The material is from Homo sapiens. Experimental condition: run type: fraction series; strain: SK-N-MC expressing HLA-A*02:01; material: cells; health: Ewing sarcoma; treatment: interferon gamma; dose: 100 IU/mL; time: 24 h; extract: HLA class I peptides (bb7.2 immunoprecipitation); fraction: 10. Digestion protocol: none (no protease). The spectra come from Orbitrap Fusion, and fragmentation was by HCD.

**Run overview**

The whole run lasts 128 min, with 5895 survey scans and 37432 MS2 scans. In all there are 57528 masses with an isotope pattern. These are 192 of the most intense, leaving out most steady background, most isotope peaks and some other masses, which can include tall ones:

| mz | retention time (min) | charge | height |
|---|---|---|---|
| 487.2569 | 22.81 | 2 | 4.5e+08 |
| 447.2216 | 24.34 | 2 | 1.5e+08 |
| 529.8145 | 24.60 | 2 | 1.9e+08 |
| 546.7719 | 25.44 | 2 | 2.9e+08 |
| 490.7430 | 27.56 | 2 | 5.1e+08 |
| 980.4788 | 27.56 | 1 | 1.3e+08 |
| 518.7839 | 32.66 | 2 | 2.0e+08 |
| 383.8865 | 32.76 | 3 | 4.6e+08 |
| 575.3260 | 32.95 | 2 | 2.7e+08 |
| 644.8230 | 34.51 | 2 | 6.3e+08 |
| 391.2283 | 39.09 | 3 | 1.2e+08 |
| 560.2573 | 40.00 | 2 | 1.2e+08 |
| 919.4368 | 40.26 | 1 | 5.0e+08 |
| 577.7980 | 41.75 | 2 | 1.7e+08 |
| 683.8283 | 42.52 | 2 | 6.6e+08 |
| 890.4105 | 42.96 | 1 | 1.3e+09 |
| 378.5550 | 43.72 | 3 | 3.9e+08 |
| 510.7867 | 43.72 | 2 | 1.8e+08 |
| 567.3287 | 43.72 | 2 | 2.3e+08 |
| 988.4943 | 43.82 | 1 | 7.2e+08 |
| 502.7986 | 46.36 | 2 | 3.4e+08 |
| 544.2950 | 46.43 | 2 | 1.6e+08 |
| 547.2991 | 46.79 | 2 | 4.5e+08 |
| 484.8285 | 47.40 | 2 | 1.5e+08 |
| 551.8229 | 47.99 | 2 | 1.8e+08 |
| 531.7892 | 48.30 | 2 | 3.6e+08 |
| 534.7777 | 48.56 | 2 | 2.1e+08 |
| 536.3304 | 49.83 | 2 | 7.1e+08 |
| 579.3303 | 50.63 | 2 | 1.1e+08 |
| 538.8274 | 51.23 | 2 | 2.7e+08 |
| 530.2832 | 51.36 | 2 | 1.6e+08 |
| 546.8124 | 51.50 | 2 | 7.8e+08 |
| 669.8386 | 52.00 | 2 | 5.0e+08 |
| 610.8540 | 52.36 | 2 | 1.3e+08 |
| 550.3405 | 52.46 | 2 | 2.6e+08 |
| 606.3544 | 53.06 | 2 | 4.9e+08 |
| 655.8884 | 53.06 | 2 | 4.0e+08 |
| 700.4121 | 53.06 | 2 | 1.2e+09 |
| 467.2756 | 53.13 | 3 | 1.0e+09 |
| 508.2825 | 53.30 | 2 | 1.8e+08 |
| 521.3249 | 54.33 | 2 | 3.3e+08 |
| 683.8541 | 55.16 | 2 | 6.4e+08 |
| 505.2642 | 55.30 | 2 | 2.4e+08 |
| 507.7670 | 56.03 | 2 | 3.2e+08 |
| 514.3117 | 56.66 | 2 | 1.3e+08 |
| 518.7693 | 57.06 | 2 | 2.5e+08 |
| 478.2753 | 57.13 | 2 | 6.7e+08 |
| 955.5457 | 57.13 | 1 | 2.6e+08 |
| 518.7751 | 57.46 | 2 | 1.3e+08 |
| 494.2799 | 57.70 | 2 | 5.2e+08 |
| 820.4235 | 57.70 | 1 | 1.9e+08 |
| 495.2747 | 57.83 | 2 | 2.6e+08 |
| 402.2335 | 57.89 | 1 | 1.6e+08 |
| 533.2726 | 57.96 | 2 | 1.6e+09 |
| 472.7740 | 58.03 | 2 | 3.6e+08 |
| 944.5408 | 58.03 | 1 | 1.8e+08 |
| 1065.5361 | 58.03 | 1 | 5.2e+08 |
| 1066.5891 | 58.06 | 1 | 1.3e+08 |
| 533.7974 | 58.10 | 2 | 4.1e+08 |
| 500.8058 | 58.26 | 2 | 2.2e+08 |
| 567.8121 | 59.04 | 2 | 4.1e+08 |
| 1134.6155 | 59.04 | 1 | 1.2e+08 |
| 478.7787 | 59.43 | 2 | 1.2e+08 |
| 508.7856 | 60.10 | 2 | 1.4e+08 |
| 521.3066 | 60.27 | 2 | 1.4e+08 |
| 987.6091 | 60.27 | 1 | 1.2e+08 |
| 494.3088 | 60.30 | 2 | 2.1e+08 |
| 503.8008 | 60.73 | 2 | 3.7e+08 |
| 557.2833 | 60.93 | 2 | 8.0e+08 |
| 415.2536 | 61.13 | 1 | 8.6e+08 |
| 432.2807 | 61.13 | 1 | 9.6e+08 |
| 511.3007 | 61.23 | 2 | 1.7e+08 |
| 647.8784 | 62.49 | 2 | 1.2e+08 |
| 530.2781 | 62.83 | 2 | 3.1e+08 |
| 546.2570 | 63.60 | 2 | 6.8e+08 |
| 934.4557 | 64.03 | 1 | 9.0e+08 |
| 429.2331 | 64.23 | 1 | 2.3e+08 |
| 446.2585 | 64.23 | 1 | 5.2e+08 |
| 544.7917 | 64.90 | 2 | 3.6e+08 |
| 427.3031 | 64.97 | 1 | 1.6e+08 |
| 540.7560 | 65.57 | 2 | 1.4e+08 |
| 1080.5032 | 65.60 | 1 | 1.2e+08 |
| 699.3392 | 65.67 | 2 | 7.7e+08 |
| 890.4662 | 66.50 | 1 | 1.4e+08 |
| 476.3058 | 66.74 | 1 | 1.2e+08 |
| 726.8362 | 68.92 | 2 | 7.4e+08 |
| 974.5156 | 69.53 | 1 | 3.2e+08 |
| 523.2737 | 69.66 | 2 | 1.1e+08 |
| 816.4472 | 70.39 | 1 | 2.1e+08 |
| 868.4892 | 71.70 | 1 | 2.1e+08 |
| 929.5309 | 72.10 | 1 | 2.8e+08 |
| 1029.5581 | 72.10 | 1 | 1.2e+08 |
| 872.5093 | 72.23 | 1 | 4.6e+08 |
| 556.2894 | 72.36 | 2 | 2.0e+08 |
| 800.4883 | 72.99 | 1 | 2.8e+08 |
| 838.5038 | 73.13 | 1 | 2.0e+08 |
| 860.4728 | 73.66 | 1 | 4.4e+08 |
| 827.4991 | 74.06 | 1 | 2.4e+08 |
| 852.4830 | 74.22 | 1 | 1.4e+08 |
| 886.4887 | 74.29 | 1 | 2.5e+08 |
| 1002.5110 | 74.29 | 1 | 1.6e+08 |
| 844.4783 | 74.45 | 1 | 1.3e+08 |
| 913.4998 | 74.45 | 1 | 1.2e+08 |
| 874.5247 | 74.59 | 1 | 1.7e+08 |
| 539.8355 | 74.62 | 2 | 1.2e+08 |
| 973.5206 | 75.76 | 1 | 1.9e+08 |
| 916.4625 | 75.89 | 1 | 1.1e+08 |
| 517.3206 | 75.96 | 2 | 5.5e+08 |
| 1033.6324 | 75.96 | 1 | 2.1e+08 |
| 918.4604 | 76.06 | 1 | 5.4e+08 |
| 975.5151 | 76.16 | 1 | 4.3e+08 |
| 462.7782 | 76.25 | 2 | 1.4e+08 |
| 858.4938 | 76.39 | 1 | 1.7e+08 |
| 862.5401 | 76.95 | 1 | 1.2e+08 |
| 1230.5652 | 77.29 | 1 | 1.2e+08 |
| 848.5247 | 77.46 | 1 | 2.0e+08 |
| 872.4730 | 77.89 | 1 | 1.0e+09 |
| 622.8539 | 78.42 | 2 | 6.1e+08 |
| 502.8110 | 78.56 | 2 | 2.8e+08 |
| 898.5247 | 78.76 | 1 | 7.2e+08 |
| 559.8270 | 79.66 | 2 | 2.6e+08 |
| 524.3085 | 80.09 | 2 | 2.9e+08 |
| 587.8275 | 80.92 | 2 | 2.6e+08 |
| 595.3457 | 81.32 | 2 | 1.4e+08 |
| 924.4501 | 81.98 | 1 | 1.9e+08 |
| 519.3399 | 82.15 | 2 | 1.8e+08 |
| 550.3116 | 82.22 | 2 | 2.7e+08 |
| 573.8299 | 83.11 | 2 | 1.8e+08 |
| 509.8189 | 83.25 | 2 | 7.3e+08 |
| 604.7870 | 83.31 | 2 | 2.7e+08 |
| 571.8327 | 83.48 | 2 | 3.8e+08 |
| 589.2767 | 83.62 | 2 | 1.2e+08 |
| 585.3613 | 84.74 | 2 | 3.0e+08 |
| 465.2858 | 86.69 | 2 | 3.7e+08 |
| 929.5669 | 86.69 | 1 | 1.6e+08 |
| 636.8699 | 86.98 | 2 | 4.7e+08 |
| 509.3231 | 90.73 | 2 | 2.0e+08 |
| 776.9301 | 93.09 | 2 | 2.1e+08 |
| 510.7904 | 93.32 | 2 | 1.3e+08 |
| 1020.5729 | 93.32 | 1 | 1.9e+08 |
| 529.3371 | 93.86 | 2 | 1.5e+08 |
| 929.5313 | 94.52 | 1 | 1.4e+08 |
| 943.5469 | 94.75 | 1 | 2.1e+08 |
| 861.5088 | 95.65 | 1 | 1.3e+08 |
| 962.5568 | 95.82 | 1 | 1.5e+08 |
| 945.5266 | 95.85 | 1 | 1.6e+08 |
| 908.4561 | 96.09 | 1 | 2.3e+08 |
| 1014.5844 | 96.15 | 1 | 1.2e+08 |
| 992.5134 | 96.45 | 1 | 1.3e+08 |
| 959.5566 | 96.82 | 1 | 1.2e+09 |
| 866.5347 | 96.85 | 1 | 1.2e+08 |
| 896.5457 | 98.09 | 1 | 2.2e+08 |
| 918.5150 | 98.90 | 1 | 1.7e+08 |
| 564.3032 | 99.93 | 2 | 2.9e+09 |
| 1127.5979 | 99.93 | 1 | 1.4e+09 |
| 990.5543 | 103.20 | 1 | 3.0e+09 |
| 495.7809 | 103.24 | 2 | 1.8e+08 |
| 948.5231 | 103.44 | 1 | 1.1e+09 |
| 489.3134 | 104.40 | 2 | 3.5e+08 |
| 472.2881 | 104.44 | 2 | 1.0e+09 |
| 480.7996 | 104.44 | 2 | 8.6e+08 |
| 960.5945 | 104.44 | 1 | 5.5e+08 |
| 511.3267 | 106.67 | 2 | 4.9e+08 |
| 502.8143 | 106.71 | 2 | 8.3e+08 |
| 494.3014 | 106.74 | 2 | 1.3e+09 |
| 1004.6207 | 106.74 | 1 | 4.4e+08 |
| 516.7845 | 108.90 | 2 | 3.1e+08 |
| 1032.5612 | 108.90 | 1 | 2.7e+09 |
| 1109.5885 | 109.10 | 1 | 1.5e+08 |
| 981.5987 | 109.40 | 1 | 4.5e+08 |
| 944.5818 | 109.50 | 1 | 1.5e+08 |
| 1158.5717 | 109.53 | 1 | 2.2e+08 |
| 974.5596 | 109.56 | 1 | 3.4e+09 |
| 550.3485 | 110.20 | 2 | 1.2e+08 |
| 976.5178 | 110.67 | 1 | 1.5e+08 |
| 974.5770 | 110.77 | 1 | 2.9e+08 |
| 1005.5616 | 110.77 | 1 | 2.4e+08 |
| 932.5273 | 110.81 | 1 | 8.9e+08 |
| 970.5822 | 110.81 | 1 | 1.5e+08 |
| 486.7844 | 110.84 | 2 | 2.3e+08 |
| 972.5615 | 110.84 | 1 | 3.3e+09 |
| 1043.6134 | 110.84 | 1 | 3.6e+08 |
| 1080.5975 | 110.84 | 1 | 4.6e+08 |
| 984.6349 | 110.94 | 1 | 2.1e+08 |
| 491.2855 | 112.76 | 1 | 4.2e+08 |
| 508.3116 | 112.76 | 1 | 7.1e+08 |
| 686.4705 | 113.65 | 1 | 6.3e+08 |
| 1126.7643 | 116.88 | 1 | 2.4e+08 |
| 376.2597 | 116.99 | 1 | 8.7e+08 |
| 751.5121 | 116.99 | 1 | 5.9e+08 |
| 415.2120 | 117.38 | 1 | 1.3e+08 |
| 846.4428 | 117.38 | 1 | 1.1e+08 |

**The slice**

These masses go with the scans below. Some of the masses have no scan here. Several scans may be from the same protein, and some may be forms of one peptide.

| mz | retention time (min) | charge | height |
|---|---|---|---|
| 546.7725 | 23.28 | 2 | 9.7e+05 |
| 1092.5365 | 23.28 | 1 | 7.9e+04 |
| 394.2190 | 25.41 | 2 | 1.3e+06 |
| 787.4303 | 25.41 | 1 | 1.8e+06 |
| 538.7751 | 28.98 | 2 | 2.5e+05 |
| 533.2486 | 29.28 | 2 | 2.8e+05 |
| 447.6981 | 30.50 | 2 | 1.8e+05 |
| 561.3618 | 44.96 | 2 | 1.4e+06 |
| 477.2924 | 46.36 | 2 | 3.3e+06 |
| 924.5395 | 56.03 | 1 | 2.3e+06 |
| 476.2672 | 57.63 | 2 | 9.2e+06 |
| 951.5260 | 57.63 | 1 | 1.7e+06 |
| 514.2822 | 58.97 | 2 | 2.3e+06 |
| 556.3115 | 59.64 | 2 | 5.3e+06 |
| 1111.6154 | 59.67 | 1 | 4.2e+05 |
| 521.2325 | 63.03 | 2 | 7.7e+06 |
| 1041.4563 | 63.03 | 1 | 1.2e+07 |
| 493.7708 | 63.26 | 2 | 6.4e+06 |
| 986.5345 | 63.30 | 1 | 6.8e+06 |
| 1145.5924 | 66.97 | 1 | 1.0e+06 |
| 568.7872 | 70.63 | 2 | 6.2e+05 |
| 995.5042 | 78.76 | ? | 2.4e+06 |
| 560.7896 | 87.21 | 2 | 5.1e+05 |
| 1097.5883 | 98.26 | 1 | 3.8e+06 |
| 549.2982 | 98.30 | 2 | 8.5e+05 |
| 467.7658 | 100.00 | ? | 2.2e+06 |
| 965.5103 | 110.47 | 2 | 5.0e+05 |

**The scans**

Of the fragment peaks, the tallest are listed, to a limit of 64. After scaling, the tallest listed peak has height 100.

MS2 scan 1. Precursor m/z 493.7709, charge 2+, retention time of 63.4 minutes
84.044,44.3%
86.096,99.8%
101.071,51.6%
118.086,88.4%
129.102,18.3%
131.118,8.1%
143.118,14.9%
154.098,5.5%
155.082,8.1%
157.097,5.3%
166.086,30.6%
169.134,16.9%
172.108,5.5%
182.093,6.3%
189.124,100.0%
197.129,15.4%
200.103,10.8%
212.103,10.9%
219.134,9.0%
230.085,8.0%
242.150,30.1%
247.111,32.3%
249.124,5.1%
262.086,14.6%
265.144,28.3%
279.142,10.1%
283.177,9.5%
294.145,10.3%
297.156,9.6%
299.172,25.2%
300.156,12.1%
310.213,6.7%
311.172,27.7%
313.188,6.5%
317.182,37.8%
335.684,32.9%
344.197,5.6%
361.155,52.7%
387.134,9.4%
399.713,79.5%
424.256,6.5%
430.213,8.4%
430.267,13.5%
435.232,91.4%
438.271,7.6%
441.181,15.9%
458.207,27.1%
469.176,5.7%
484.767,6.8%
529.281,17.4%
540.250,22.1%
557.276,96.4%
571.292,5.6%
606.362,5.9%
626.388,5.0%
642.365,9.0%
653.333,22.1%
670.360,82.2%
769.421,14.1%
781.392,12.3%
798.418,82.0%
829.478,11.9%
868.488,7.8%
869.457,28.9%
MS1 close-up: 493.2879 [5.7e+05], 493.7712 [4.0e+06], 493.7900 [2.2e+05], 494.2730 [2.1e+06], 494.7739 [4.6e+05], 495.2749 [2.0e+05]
Peptide candidates:
  VM(+15.99)NPVIQAV	confident, 99%
What each peak is:
* 118.09 = y1
* 189.12 = y2
* 317.18 = y3
* 430.27 = y4
* 626.39 = y6
* 247.11 = b2
* 361.16 = b3
* 458.21 = b4
* 557.28 = b5
* 670.36 = b6
* 798.42 = b7
* 869.46 = b8
* 299.17 = y3-H2O
* 300.16 = y3-NH3
* 297.16 = b3-CH4SO
* 441.18 = b4-NH3
* 540.25 = b5-NH3
* 606.36 = b6-CH4SO
* 653.33 = b6-NH3
* 781.39 = b7-NH3
* 430.21 = a4
* 529.28 = a5
* 642.37 = a6
* 484.77 = p-H2O 2+
* 169.13 = int PV-CO
* 172.11 = int QA-CO
* 197.13 = int PV
* 200.10 = int QA
* 212.10 = int NP
* 242.15 = int IQ
* 262.09 = int M(+15.99)N
* 310.21 = int PVI
* 311.17 = int NPV
* 313.19 = int IQA
* 424.26 = int NPVI
* 438.27 = int PVIQ
* 84.04 = imm. Q-NH3
* 86.10 = imm. L/I
* 101.07 = imm. Q

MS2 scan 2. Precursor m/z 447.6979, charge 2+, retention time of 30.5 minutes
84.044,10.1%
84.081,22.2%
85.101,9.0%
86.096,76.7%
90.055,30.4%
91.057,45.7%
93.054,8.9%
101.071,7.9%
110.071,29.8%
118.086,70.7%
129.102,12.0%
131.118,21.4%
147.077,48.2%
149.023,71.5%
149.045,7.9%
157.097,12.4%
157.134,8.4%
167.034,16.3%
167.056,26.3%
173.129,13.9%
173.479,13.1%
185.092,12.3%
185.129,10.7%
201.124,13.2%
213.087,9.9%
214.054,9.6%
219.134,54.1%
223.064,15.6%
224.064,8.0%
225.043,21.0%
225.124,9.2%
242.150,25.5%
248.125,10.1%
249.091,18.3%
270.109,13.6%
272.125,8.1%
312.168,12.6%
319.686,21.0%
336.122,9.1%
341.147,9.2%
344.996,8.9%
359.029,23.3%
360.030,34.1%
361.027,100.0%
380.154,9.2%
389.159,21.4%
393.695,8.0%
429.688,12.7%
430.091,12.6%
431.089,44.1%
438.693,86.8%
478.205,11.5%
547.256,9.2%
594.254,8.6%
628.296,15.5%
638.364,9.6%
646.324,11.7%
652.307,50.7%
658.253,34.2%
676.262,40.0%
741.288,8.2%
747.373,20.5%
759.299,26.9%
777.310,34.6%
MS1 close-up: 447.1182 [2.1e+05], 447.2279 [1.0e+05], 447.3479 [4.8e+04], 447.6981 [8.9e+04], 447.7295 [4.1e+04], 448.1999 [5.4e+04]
Peptide candidates:
  TM(+15.99)SPDGATV	leaning, 80%
  none of these	doubtful, 20%
What each peak is:
* 118.09 = y1
* 219.13 = y2
* 249.09 = b2
* 336.12 = b3
* 676.26 = b7
* 777.31 = b8
* 201.12 = y2-H2O
* 628.30 = y7-H2O
* 185.09 = b2-CH4SO
* 272.13 = b3-CH4SO
* 658.25 = b7-H2O
* 759.30 = b8-H2O
* 438.69 = p-H2O 2+
* 270.11 = int PDG
* 341.15 = int PDGA

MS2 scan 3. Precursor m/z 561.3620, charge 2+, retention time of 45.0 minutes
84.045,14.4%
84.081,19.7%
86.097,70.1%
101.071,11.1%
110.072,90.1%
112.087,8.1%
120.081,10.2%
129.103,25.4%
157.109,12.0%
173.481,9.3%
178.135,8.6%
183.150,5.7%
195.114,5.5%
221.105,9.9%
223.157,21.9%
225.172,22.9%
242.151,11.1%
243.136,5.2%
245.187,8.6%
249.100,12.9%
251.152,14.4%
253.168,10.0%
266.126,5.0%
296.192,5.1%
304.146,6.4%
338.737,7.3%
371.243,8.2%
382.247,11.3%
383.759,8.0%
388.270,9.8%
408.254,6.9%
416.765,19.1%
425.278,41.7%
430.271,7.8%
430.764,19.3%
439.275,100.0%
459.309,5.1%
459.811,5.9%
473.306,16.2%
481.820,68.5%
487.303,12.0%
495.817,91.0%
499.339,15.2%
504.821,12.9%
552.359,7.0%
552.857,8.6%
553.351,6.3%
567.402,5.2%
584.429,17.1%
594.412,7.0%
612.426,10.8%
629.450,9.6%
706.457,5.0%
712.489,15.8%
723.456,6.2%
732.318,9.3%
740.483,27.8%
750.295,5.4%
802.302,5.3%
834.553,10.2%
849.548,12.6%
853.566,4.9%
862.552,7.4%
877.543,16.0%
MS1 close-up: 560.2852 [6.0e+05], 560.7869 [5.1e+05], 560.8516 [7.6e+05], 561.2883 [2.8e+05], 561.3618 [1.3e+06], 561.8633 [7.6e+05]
Peptide candidates:
  RLTKIQHIL	confident, 99%
What each peak is:
* 245.19 = y2
* 382.25 = y3
* 371.24 = b3
* 499.34 = b4
* 612.43 = b5
* 740.48 = b6
* 877.54 = b7
* 439.28 = b7 2+
* 495.82 = b8 2+
* 253.17 = b2-NH3
* 594.41 = b5-H2O
* 723.46 = b6-NH3
* 430.27 = b7-H2O 2+
* 430.76 = b7-NH3 2+
* 487.30 = b8-NH3 2+
* 584.43 = a5
* 712.49 = a6
* 849.55 = a7
* 552.36 = p-H2O 2+
* 552.86 = p-NH3 2+
* 223.16 = int HI-CO
* 242.15 = int IQ
* 251.15 = int HI
* 266.13 = int QH
* 84.05 = imm. Q-NH3
* 84.08 = imm. K-NH3
* 86.10 = imm. L/I
* 101.07 = imm. Q
* 110.07 = imm. H
* 112.09 = imm. R-NH3

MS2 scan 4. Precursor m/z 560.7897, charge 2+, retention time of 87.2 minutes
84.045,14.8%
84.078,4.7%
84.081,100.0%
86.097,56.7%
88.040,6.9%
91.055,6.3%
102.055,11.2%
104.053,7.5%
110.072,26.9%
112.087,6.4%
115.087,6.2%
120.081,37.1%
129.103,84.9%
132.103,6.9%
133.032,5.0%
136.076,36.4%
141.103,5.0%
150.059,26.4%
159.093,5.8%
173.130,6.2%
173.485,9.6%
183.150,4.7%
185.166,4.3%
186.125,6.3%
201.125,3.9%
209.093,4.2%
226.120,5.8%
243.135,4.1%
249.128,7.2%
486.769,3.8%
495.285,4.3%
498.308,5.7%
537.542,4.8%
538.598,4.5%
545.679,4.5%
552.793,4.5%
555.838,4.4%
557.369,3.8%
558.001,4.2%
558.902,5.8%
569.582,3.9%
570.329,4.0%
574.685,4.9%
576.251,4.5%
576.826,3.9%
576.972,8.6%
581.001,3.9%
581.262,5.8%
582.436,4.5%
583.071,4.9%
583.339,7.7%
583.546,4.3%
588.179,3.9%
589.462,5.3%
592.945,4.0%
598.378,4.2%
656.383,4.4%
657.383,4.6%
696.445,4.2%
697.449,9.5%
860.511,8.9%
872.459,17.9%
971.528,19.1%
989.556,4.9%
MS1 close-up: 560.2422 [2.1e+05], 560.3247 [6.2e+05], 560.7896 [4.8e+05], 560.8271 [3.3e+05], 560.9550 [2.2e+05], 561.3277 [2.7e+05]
Peptide candidates:
  KLWDISEVM	fairly confident, 90%
What each peak is:
* 150.06 = y1
* 249.13 = y2
* 656.38 = b5
* 872.46 = b7
* 971.53 = b8
* 84.05 = imm. E-H2O
* 84.08 = imm. K-NH3
* 86.10 = imm. L/I
* 88.04 = imm. D
* 102.06 = imm. E
* 104.05 = imm. M
* 159.09 = imm. W

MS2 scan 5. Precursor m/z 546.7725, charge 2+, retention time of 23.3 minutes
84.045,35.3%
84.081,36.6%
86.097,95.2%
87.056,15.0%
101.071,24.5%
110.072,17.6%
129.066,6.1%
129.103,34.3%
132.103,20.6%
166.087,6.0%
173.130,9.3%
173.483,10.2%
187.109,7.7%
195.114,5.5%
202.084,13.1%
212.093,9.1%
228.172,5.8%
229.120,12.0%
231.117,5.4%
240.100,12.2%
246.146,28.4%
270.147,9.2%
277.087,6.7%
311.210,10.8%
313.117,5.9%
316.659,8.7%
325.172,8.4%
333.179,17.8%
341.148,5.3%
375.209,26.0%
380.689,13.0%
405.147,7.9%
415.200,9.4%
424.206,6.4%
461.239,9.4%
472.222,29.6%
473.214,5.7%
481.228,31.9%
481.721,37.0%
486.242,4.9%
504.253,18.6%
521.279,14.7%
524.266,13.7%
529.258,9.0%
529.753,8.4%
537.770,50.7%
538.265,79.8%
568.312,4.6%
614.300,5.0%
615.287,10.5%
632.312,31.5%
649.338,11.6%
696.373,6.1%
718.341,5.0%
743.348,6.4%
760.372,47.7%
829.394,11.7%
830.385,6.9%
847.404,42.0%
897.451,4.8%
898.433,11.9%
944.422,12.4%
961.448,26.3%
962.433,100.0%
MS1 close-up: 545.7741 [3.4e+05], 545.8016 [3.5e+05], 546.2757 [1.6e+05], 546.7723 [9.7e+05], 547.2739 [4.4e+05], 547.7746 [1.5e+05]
Peptide candidates:
  KVM(+15.99)EQQSNL	confident, 99%
What each peak is:
* 132.10 = y1
* 246.15 = y2
* 333.18 = y3
* 461.24 = y4
* 718.34 = y6
* 228.17 = b2
* 375.21 = b3
* 504.25 = b4
* 632.31 = b5
* 316.66 = b5 2+
* 760.37 = b6
* 380.69 = b6 2+
* 847.40 = b7
* 424.21 = b7 2+
* 961.45 = b8
* 481.23 = b8 2+
* 229.12 = y2-NH3
* 311.21 = b3-CH4SO
* 486.24 = b4-H2O
* 568.31 = b5-CH4SO
* 614.30 = b5-H2O
* 615.29 = b5-NH3
* 696.37 = b6-CH4SO
* 743.35 = b6-NH3
* 829.39 = b7-H2O
* 830.39 = b7-NH3
* 415.20 = b7-H2O 2+
* 897.45 = b8-CH4SO
* 944.42 = b8-NH3
* 472.22 = b8-H2O 2+
* 537.77 = p-H2O 2+
* 538.27 = p-NH3 2+
* 202.08 = int SN
* 277.09 = int M(+15.99)E
* 405.15 = int M(+15.99)EQ
* 84.05 = imm. E-H2O
* 84.08 = imm. K-NH3
* 86.10 = imm. L/I
* 87.06 = imm. N
* 101.07 = imm. Q

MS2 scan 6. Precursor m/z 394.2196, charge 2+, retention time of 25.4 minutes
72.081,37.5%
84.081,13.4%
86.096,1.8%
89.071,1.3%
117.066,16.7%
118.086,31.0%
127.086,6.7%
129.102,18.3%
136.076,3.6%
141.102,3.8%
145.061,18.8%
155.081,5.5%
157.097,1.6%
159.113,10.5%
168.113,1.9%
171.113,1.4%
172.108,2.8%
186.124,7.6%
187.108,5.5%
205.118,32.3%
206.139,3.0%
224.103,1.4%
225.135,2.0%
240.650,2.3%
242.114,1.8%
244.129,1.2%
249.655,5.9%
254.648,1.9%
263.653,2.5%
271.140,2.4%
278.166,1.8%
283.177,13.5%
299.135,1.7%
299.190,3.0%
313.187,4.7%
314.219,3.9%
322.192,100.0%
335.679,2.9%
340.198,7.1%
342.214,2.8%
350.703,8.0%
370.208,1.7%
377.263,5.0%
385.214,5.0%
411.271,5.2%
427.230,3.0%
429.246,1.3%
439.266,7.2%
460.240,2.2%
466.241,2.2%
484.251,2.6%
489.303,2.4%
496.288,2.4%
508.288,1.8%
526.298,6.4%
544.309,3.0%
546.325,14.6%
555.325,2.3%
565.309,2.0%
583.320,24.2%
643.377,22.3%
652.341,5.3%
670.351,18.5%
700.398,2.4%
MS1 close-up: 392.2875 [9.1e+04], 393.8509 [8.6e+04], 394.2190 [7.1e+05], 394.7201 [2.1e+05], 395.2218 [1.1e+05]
Peptide candidates:
  SGPGKGVSV	confident, 99%
What each peak is:
* 118.09 = y1
* 205.12 = y2
* 489.30 = y5
* 546.33 = y6
* 643.38 = y7
* 322.19 = y7 2+
* 700.40 = y8
* 350.70 = y8 2+
* 145.06 = b2
* 242.11 = b3
* 299.14 = b4
* 427.23 = b5
* 484.25 = b6
* 583.32 = b7
* 670.35 = b8
* 335.68 = b8 2+
* 187.11 = y2-H2O
* 313.19 = y7-H2O 2+
* 224.10 = b3-H2O
* 466.24 = b6-H2O
* 565.31 = b7-H2O
* 652.34 = b8-H2O
* 117.07 = a2
* 271.14 = a4
* 555.33 = a7
* 385.21 = p-H2O 2+
* 127.09 = int GP-CO
* 129.10 = int GV-CO
* 155.08 = int GP
* 157.10 = int GV
* 186.12 = int GK
* 244.13 = int GVS
* 283.18 = int PGK
* 340.20 = int GPGK
* 342.21 = int GKGV
* 439.27 = int PGKGV
* 526.30 = int PGKGVS
* 72.08 = imm. V
* 84.08 = imm. K-NH3

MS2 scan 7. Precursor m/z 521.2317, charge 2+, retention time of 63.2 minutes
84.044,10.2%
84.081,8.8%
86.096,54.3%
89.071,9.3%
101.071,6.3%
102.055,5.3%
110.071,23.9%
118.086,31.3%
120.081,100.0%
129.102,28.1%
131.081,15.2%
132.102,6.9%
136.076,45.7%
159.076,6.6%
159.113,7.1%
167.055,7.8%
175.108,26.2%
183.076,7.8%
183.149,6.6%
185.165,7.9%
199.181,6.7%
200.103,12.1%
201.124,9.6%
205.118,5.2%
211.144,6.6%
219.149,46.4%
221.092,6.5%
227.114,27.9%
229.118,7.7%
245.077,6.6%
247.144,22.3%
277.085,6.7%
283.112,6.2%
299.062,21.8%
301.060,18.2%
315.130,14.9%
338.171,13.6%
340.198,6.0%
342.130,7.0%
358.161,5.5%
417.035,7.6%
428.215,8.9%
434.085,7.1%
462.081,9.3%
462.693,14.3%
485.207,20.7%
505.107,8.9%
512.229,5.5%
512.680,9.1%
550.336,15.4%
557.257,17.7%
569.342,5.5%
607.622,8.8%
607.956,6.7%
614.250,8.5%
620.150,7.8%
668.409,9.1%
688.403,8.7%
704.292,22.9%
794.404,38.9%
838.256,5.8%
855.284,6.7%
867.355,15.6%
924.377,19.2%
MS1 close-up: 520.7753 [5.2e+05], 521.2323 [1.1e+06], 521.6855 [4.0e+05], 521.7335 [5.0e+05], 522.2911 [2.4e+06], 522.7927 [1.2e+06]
Peptide candidates:
  AQDLEM(+15.99)YGV	confident, 99%
What each peak is:
* 118.09 = y1
* 175.11 = y2
* 338.17 = y3
* 485.21 = y4
* 614.25 = y5
* 200.10 = b2
* 315.13 = b3
* 428.22 = b4
* 557.26 = b5
* 704.29 = b6
* 867.36 = b7
* 924.38 = b8
* 183.08 = b2-NH3
* 512.23 = p-H2O 2+
* 358.16 = int DLE
* 84.04 = imm. E-H2O
* 86.10 = imm. L/I
* 101.07 = imm. Q
* 102.06 = imm. E
* 136.08 = imm. Y

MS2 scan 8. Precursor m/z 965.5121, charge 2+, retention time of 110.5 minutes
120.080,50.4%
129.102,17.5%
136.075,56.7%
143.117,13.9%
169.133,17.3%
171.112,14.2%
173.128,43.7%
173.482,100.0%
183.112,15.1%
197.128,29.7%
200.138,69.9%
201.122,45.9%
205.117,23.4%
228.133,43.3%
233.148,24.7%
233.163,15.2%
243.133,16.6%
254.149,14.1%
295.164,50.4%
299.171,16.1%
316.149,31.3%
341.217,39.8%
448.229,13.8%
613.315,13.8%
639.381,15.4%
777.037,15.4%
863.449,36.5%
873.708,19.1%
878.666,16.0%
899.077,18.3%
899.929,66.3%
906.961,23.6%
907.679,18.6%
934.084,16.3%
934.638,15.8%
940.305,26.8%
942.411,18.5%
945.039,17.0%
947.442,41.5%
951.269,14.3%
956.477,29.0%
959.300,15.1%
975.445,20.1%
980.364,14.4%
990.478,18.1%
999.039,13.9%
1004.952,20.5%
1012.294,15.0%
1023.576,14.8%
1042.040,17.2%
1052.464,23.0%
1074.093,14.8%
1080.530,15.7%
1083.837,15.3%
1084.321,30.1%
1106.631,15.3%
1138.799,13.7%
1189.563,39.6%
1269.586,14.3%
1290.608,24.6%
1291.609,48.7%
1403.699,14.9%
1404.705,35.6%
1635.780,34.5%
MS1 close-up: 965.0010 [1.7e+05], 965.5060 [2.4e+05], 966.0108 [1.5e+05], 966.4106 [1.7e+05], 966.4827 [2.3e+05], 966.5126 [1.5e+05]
Peptide candidates: no peptide assigned

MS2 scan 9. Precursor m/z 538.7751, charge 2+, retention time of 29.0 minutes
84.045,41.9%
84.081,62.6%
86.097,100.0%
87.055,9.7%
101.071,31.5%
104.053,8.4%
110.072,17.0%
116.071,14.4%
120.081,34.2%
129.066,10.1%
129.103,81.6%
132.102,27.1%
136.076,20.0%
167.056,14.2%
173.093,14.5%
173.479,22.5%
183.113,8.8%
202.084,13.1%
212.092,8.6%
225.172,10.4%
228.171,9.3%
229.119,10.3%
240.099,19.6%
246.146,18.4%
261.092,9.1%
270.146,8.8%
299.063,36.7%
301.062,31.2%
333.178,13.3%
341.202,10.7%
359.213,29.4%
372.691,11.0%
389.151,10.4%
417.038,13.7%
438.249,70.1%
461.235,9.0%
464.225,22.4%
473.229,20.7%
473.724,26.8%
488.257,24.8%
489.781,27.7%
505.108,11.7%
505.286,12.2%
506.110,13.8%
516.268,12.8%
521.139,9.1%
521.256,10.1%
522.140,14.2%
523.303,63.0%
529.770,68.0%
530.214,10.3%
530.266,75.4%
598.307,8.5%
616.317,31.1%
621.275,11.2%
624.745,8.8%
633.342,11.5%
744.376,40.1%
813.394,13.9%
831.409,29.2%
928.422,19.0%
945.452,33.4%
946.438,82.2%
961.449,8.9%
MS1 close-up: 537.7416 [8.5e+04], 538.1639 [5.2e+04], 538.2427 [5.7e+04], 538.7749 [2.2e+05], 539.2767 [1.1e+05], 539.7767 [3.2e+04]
Compared with scan 5, the neutral mass is about 15.99 Da lighter. Recurring here: that scan's b2, y1, y2, y3 and y4. Shifted by that mass, divided by the ion's charge: scan 5's b3 to 359.21, b4 to 488.26, b5 to 616.32, b6 to 744.38, b6 2+ to 372.69.
Peptide candidates:
  KVMEQQSNL	confident, 99%
What each peak is:
* 132.10 = y1
* 246.15 = y2
* 333.18 = y3
* 461.24 = y4
* 228.17 = b2
* 359.21 = b3
* 488.26 = b4
* 616.32 = b5
* 744.38 = b6
* 372.69 = b6 2+
* 831.41 = b7
* 945.45 = b8
* 473.23 = b8 2+
* 229.12 = y2-NH3
* 341.20 = b3-H2O
* 598.31 = b5-H2O
* 813.39 = b7-H2O
* 928.42 = b8-NH3
* 464.23 = b8-H2O 2+
* 529.77 = p-H2O 2+
* 530.27 = p-NH3 2+
* 202.08 = int SN
* 261.09 = int ME
* 389.15 = int MEQ
* 84.05 = imm. E-H2O
* 84.08 = imm. K-NH3
* 86.10 = imm. L/I
* 87.06 = imm. N
* 101.07 = imm. Q
* 104.05 = imm. M

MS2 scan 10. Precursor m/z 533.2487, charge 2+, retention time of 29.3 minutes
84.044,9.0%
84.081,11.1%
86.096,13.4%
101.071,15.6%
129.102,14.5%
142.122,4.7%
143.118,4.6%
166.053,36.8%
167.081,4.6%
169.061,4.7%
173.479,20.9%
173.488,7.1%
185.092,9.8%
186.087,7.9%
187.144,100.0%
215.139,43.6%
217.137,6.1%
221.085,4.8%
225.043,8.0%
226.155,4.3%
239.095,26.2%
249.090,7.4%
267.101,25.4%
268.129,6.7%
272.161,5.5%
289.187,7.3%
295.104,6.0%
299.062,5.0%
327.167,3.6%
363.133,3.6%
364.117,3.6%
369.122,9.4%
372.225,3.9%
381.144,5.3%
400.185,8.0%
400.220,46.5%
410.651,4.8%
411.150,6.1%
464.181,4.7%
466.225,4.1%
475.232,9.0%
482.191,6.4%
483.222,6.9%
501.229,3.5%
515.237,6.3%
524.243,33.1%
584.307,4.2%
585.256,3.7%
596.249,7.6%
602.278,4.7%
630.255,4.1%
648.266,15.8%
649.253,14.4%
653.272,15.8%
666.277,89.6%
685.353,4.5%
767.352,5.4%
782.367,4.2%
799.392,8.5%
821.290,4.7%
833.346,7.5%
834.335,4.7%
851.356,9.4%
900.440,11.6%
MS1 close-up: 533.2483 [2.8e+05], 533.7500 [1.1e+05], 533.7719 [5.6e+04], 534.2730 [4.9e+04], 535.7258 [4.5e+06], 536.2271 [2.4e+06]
Peptide candidates:
  TIGQPSTNTM(+15.99)	confident, 99%
What each peak is:
* 166.05 = y1
* 267.10 = y2
* 381.14 = y3
* 482.19 = y4
* 666.28 = y6
* 851.36 = y8
* 215.14 = b2
* 272.16 = b3
* 400.22 = b4
* 584.31 = b6
* 685.35 = b7
* 799.39 = b8
* 900.44 = b9
* 249.09 = y2-H2O
* 363.13 = y3-H2O
* 364.12 = y3-NH3
* 464.18 = y4-H2O
* 602.28 = y6-CH4SO
* 648.27 = y6-H2O
* 649.25 = y6-NH3
* 833.35 = y8-H2O
* 834.34 = y8-NH3
* 782.37 = b8-NH3
* 187.14 = a2
* 372.23 = a4
* 524.24 = p-H2O 2+
* 167.08 = int PS-H2O
* 185.09 = int PS
* 186.09 = int GQ
* 400.19 = int PSTN
* 501.23 = int PSTNT
* 84.04 = imm. Q-NH3
* 86.10 = imm. L/I
* 101.07 = imm. Q

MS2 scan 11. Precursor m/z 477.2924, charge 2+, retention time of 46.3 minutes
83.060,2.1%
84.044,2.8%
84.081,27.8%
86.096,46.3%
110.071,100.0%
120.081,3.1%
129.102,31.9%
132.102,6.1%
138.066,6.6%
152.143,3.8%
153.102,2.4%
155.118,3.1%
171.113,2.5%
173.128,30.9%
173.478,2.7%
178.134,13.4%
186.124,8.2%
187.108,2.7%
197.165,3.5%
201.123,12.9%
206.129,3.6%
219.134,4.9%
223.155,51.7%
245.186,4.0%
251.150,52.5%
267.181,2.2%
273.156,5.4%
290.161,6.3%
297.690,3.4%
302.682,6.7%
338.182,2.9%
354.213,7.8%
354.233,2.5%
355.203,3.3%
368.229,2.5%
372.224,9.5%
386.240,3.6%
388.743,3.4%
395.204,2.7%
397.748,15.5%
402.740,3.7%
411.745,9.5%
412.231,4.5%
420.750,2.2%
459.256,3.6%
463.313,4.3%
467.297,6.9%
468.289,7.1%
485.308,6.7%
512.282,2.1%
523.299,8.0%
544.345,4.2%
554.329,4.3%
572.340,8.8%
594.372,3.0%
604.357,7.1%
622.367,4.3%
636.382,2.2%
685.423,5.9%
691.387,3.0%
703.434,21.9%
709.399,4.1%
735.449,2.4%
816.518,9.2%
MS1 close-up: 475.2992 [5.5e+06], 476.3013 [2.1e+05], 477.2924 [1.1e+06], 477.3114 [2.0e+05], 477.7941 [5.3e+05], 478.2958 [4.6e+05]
Peptide candidates:
  HLSGKVSLL	confident, 99%
What each peak is:
* 132.10 = y1
* 245.19 = y2
* 703.43 = y7
* 816.52 = y8
* 251.15 = b2
* 338.18 = b3
* 395.20 = b4
* 523.30 = b5
* 622.37 = b6
* 709.40 = b7
* 355.20 = b7 2+
* 411.75 = b8 2+
* 685.42 = y7-H2O
* 604.36 = b6-H2O
* 302.68 = b6-H2O 2+
* 691.39 = b7-H2O
* 402.74 = b8-H2O 2+
* 223.16 = a2
* 594.37 = a6
* 468.29 = p-H2O 2+
* 173.13 = int LS-CO
* 186.12 = int GK
* 187.11 = int VS
* 201.12 = int LS
* 273.16 = int SGK
* 372.22 = int SGKV
* 386.24 = int LSGK
* 84.08 = imm. K-NH3
* 86.10 = imm. L/I
* 110.07 = imm. H

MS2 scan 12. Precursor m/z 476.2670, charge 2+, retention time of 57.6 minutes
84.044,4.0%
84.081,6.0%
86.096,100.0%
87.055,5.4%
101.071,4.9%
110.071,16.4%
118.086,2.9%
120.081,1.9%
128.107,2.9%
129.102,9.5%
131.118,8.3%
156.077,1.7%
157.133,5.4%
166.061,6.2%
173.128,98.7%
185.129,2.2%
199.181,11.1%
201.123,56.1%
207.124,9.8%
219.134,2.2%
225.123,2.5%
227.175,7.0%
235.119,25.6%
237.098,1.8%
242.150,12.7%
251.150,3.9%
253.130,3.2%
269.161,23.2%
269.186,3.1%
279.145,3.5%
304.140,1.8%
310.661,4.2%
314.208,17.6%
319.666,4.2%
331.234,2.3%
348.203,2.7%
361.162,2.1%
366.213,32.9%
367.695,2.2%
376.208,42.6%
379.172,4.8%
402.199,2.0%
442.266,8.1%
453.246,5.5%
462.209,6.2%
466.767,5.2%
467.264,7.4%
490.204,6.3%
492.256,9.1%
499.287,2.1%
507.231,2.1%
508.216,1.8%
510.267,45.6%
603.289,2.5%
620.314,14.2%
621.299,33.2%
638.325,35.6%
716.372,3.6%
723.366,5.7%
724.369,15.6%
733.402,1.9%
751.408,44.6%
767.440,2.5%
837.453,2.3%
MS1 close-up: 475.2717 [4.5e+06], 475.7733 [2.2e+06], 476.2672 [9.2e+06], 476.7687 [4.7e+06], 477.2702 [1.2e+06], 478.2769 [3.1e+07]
Peptide candidates:
  SLLQGSPHL	confident, 99%
What each peak is:
* 269.16 = y2
* 366.21 = y3
* 453.25 = y4
* 510.27 = y5
* 638.33 = y6
* 319.67 = y6 2+
* 751.41 = y7
* 376.21 = y7 2+
* 201.12 = b2
* 314.21 = b3
* 442.27 = b4
* 499.29 = b5
* 251.15 = y2-H2O
* 348.20 = y3-H2O
* 492.26 = y5-H2O
* 620.31 = y6-H2O
* 621.30 = y6-NH3
* 310.66 = y6-H2O 2+
* 733.40 = y7-H2O
* 367.70 = y7-NH3 2+
* 173.13 = a2
* 467.26 = p-H2O 2+
* 199.18 = int LL-CO
* 207.12 = int PH-CO
* 227.18 = int LL
* 235.12 = int PH
* 242.15 = int LQ
* 379.17 = int GSPH
* 84.04 = imm. Q-NH3
* 86.10 = imm. L/I
* 101.07 = imm. Q
* 110.07 = imm. H

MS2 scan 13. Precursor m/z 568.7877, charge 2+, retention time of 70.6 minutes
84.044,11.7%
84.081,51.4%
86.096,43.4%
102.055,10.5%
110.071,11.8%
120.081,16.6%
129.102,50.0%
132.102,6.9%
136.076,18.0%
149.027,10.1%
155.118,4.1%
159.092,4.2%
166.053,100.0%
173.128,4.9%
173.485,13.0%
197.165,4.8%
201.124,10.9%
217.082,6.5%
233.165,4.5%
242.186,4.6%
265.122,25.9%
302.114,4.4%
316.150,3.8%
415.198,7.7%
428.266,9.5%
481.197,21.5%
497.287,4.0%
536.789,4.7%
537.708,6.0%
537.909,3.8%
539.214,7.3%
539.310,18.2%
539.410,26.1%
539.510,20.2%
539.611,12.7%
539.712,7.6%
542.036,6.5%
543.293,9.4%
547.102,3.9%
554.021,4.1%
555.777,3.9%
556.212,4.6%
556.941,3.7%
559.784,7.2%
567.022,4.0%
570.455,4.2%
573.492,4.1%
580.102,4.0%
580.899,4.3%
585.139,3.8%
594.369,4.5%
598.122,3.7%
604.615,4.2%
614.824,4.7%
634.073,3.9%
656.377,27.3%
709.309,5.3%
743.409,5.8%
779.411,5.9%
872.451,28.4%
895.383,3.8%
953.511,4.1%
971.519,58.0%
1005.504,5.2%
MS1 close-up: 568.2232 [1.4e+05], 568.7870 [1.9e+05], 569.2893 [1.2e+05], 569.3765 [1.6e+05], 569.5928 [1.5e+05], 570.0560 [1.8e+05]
Compared with scan 4, the neutral mass is about 16.00 Da heavier. Shared peaks include that scan's b5, b7 and b8. Shifted by that mass: scan 4's y1 to 166.05, y2 to 265.12.
Peptide candidates:
  KLWDISEVM(+15.99)	confident, 99%
What each peak is:
* 166.05 = y1
* 265.12 = y2
* 481.20 = y4
* 709.31 = y6
* 895.38 = y7
* 242.19 = b2
* 428.27 = b3
* 543.29 = b4
* 656.38 = b5
* 743.41 = b6
* 872.45 = b7
* 971.52 = b8
* 201.12 = y2-CH4SO
* 953.51 = b8-H2O
* 536.79 = p-CH4SO 2+
* 559.78 = p-H2O 2+
* 217.08 = int SE
* 302.11 = int WD
* 316.15 = int DIS
* 415.20 = int LWD
* 84.04 = imm. E-H2O
* 84.08 = imm. K-NH3
* 86.10 = imm. L/I
* 102.06 = imm. E
* 159.09 = imm. W

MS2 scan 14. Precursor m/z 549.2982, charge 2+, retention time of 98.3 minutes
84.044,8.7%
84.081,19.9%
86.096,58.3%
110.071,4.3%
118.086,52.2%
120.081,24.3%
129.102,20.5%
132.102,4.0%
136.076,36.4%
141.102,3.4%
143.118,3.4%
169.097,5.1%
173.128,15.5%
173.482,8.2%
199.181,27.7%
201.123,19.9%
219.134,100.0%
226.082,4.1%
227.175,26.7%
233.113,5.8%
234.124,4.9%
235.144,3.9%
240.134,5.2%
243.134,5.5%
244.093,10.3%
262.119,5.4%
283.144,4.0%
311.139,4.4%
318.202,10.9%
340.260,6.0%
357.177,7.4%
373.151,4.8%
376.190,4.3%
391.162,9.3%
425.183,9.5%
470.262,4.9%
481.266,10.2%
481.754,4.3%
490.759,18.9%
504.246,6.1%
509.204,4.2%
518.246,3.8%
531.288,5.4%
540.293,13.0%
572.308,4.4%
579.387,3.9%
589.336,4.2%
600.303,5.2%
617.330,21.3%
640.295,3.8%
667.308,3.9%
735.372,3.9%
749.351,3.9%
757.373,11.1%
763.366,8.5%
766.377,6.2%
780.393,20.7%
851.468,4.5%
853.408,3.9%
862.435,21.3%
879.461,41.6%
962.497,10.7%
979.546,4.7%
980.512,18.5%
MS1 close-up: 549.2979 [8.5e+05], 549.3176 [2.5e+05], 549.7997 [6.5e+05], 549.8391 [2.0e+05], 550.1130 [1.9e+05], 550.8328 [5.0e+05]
Peptide candidates:
  LLENFYVTV	confident, 99%
What each peak is:
* 118.09 = y1
* 219.13 = y2
* 318.20 = y3
* 481.27 = y4
* 227.18 = b2
* 470.26 = b4
* 617.33 = b5
* 780.39 = b6
* 879.46 = b7
* 980.51 = b8
* 201.12 = y2-H2O
* 853.41 = y7-H2O
* 600.30 = b5-NH3
* 763.37 = b6-NH3
* 862.44 = b7-NH3
* 962.50 = b8-H2O
* 199.18 = a2
* 589.34 = a5
* 851.47 = a7
* 540.29 = p-H2O 2+
* 226.08 = int EN-H2O
* 234.12 = int NF-CO
* 243.13 = int LE
* 244.09 = int EN
* 262.12 = int NF
* 283.14 = int FY-CO
* 311.14 = int FY
* 357.18 = int LEN
* 373.15 = int ENF-H2O
* 391.16 = int ENF
* 425.18 = int NFY
* 504.25 = int LENF
* 84.04 = imm. E-H2O
* 86.10 = imm. L/I
* 120.08 = imm. F
* 136.08 = imm. Y
Probable second peptide in the scan: LLLPAAGLDDV, charge 2, m/z 548.82; its peaks: y2 233.11, b3 340.26, y5 518.25, b6 579.39, y8 757.37, b10 979.55

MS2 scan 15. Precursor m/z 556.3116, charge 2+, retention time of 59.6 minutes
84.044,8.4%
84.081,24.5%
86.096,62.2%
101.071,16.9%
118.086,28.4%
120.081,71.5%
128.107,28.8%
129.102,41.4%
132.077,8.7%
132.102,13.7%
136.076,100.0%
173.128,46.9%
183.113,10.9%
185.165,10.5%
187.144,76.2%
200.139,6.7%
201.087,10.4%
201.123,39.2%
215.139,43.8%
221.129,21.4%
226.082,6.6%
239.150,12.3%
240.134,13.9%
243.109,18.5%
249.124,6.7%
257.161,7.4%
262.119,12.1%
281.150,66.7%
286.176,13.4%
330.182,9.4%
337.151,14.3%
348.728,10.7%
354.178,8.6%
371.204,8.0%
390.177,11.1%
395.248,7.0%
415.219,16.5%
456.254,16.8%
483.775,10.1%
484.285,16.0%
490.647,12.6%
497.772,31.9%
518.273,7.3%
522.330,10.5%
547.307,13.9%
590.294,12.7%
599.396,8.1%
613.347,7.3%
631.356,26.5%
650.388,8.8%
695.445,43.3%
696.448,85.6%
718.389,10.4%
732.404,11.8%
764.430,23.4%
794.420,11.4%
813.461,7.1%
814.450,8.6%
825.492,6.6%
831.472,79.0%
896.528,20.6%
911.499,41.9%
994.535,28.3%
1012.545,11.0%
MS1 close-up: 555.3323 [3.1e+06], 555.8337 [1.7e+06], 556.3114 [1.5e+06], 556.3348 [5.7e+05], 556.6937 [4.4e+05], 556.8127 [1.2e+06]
Peptide candidates:
  VTFNQKIYV	confident, 99%
What each peak is:
* 118.09 = y1
* 281.15 = y2
* 522.33 = y4
* 650.39 = y5
* 764.43 = y6
* 911.50 = y7
* 456.25 = y7 2+
* 1012.55 = y8
* 201.12 = b2
* 590.29 = b5
* 718.39 = b6
* 831.47 = b7
* 994.54 = b8
* 497.77 = b8 2+
* 183.11 = b2-H2O
* 330.18 = b3-H2O
* 813.46 = b7-H2O
* 814.45 = b7-NH3
* 173.13 = a2
* 547.31 = p-H2O 2+
* 221.13 = int TF-CO
* 243.11 = int NQ
* 249.12 = int TF
* 257.16 = int QK
* 262.12 = int FN
* 371.20 = int NQK
* 390.18 = int FNQ
* 484.29 = int NQKI
* 518.27 = int FNQK
* 84.04 = imm. Q-NH3
* 84.08 = imm. K-NH3
* 86.10 = imm. L/I
* 101.07 = imm. Q
* 120.08 = imm. F
* 136.08 = imm. Y

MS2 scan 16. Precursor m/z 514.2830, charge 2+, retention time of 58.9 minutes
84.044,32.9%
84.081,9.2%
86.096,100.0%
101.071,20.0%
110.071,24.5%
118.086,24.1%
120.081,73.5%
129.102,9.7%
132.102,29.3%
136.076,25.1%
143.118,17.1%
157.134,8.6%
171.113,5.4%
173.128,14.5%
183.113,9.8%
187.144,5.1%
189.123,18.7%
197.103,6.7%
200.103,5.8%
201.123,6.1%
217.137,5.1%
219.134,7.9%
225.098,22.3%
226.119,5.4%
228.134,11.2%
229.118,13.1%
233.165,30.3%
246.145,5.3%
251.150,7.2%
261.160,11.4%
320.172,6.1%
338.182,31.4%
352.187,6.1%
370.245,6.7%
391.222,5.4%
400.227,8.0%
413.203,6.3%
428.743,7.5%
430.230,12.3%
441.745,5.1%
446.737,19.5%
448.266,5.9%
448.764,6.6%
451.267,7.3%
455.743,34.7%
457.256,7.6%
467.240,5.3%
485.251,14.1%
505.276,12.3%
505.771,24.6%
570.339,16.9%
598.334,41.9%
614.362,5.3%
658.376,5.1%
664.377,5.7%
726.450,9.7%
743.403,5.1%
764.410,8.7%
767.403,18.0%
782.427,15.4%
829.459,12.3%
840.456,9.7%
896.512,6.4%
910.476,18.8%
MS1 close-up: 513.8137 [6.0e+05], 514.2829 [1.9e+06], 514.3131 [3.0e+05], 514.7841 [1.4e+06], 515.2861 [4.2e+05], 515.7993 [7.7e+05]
Peptide candidates:
  FLSHLPSQV	confident, 99%
What each peak is:
* 118.09 = y1
* 246.15 = y2
* 430.23 = y4
* 767.40 = y7
* 261.16 = b2
* 485.25 = b4
* 598.33 = b5
* 782.43 = b7
* 910.48 = b8
* 455.74 = b8 2+
* 228.13 = y2-H2O
* 229.12 = y2-NH3
* 413.20 = y4-NH3
* 467.24 = b4-H2O
* 764.41 = b7-H2O
* 446.74 = b8-H2O 2+
* 233.17 = a2
* 457.26 = a4
* 570.34 = a5
* 505.28 = p-H2O 2+
* 505.77 = p-NH3 2+
* 173.13 = int LS-CO
* 183.11 = int LS-H2O
* 197.10 = int SH-CO
* 201.12 = int LS
* 225.10 = int SH
* 251.15 = int HL
* 320.17 = int LSH-H2O
* 338.18 = int LSH
* 451.27 = int LSHL
* 84.04 = imm. Q-NH3
* 86.10 = imm. L/I
* 101.07 = imm. Q
* 110.07 = imm. H
* 120.08 = imm. F

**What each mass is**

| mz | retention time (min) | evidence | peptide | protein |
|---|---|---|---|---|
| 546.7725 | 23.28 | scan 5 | KVM(+15.99)EQQSNL | MGA |
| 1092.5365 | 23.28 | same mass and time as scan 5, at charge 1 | KVM(+15.99)EQQSNL | MGA |
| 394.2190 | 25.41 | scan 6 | SGPGKGVSV | UBAP2 |
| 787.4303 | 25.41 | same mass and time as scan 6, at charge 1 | SGPGKGVSV | UBAP2 |
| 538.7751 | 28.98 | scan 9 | KVMEQQSNL | MGA |
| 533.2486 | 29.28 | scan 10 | TIGQPSTNTM(+15.99) | NUP98 |
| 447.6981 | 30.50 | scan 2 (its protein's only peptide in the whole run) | TM(+15.99)SPDGATV (uncertain) | CDC20, if the peptide is right (rests on one peptide) |
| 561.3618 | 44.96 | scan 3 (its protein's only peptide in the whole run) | RLTKIQHIL | LONRF1 (rests on one peptide) |
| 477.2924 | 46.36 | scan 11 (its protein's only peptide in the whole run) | HLSGKVSLL | MAB21L3 (rests on one peptide) |
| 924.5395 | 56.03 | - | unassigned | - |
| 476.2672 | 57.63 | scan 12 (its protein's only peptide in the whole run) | SLLQGSPHL | OVOL1 (rests on one peptide) |
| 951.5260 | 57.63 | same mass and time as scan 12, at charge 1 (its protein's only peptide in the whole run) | SLLQGSPHL | OVOL1 (rests on one peptide) |
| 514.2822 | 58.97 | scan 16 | FLSHLPSQV | KIAA1958 |
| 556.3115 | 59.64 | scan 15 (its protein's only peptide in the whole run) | VTFNQKIYV | ITFG2 (rests on one peptide) |
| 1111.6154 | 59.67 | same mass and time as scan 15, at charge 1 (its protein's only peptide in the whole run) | VTFNQKIYV | ITFG2 (rests on one peptide) |
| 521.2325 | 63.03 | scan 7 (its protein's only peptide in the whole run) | AQDLEM(+15.99)YGV | MSN (or a close relative) (rests on one peptide) |
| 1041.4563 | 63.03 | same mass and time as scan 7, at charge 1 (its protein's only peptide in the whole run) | AQDLEM(+15.99)YGV | MSN (or a close relative) (rests on one peptide) |
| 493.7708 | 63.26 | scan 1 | VM(+15.99)NPVIQAV | MGA |
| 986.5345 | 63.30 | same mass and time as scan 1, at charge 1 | VM(+15.99)NPVIQAV | MGA |
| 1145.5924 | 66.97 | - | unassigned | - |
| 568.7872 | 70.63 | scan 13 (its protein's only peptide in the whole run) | KLWDISEVM(+15.99) | RDH14 (rests on one peptide) |
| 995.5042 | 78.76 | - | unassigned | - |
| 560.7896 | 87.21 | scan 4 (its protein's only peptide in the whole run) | KLWDISEVM | RDH14 (rests on one peptide) |
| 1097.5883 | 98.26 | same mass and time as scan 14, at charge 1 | LLENFYVTV | KIAA1958 |
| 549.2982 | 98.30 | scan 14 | LLENFYVTV | KIAA1958 |
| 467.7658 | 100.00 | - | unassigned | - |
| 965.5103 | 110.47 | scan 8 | unassigned | - |

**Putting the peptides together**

- Scans 1, 5 and 9: 2 peptides of MAX gene-associated protein (MGA, Q8IWI9). These scans cover residues 1863-1871 and 2146-2154 of its 3065 residues.
- Scans 14 and 16: 2 peptides of Uncharacterized protein KIAA1958 (KIAA1958, Q8N8K9). These scans cover residues 342-350 and 457-465 of its 716 residues.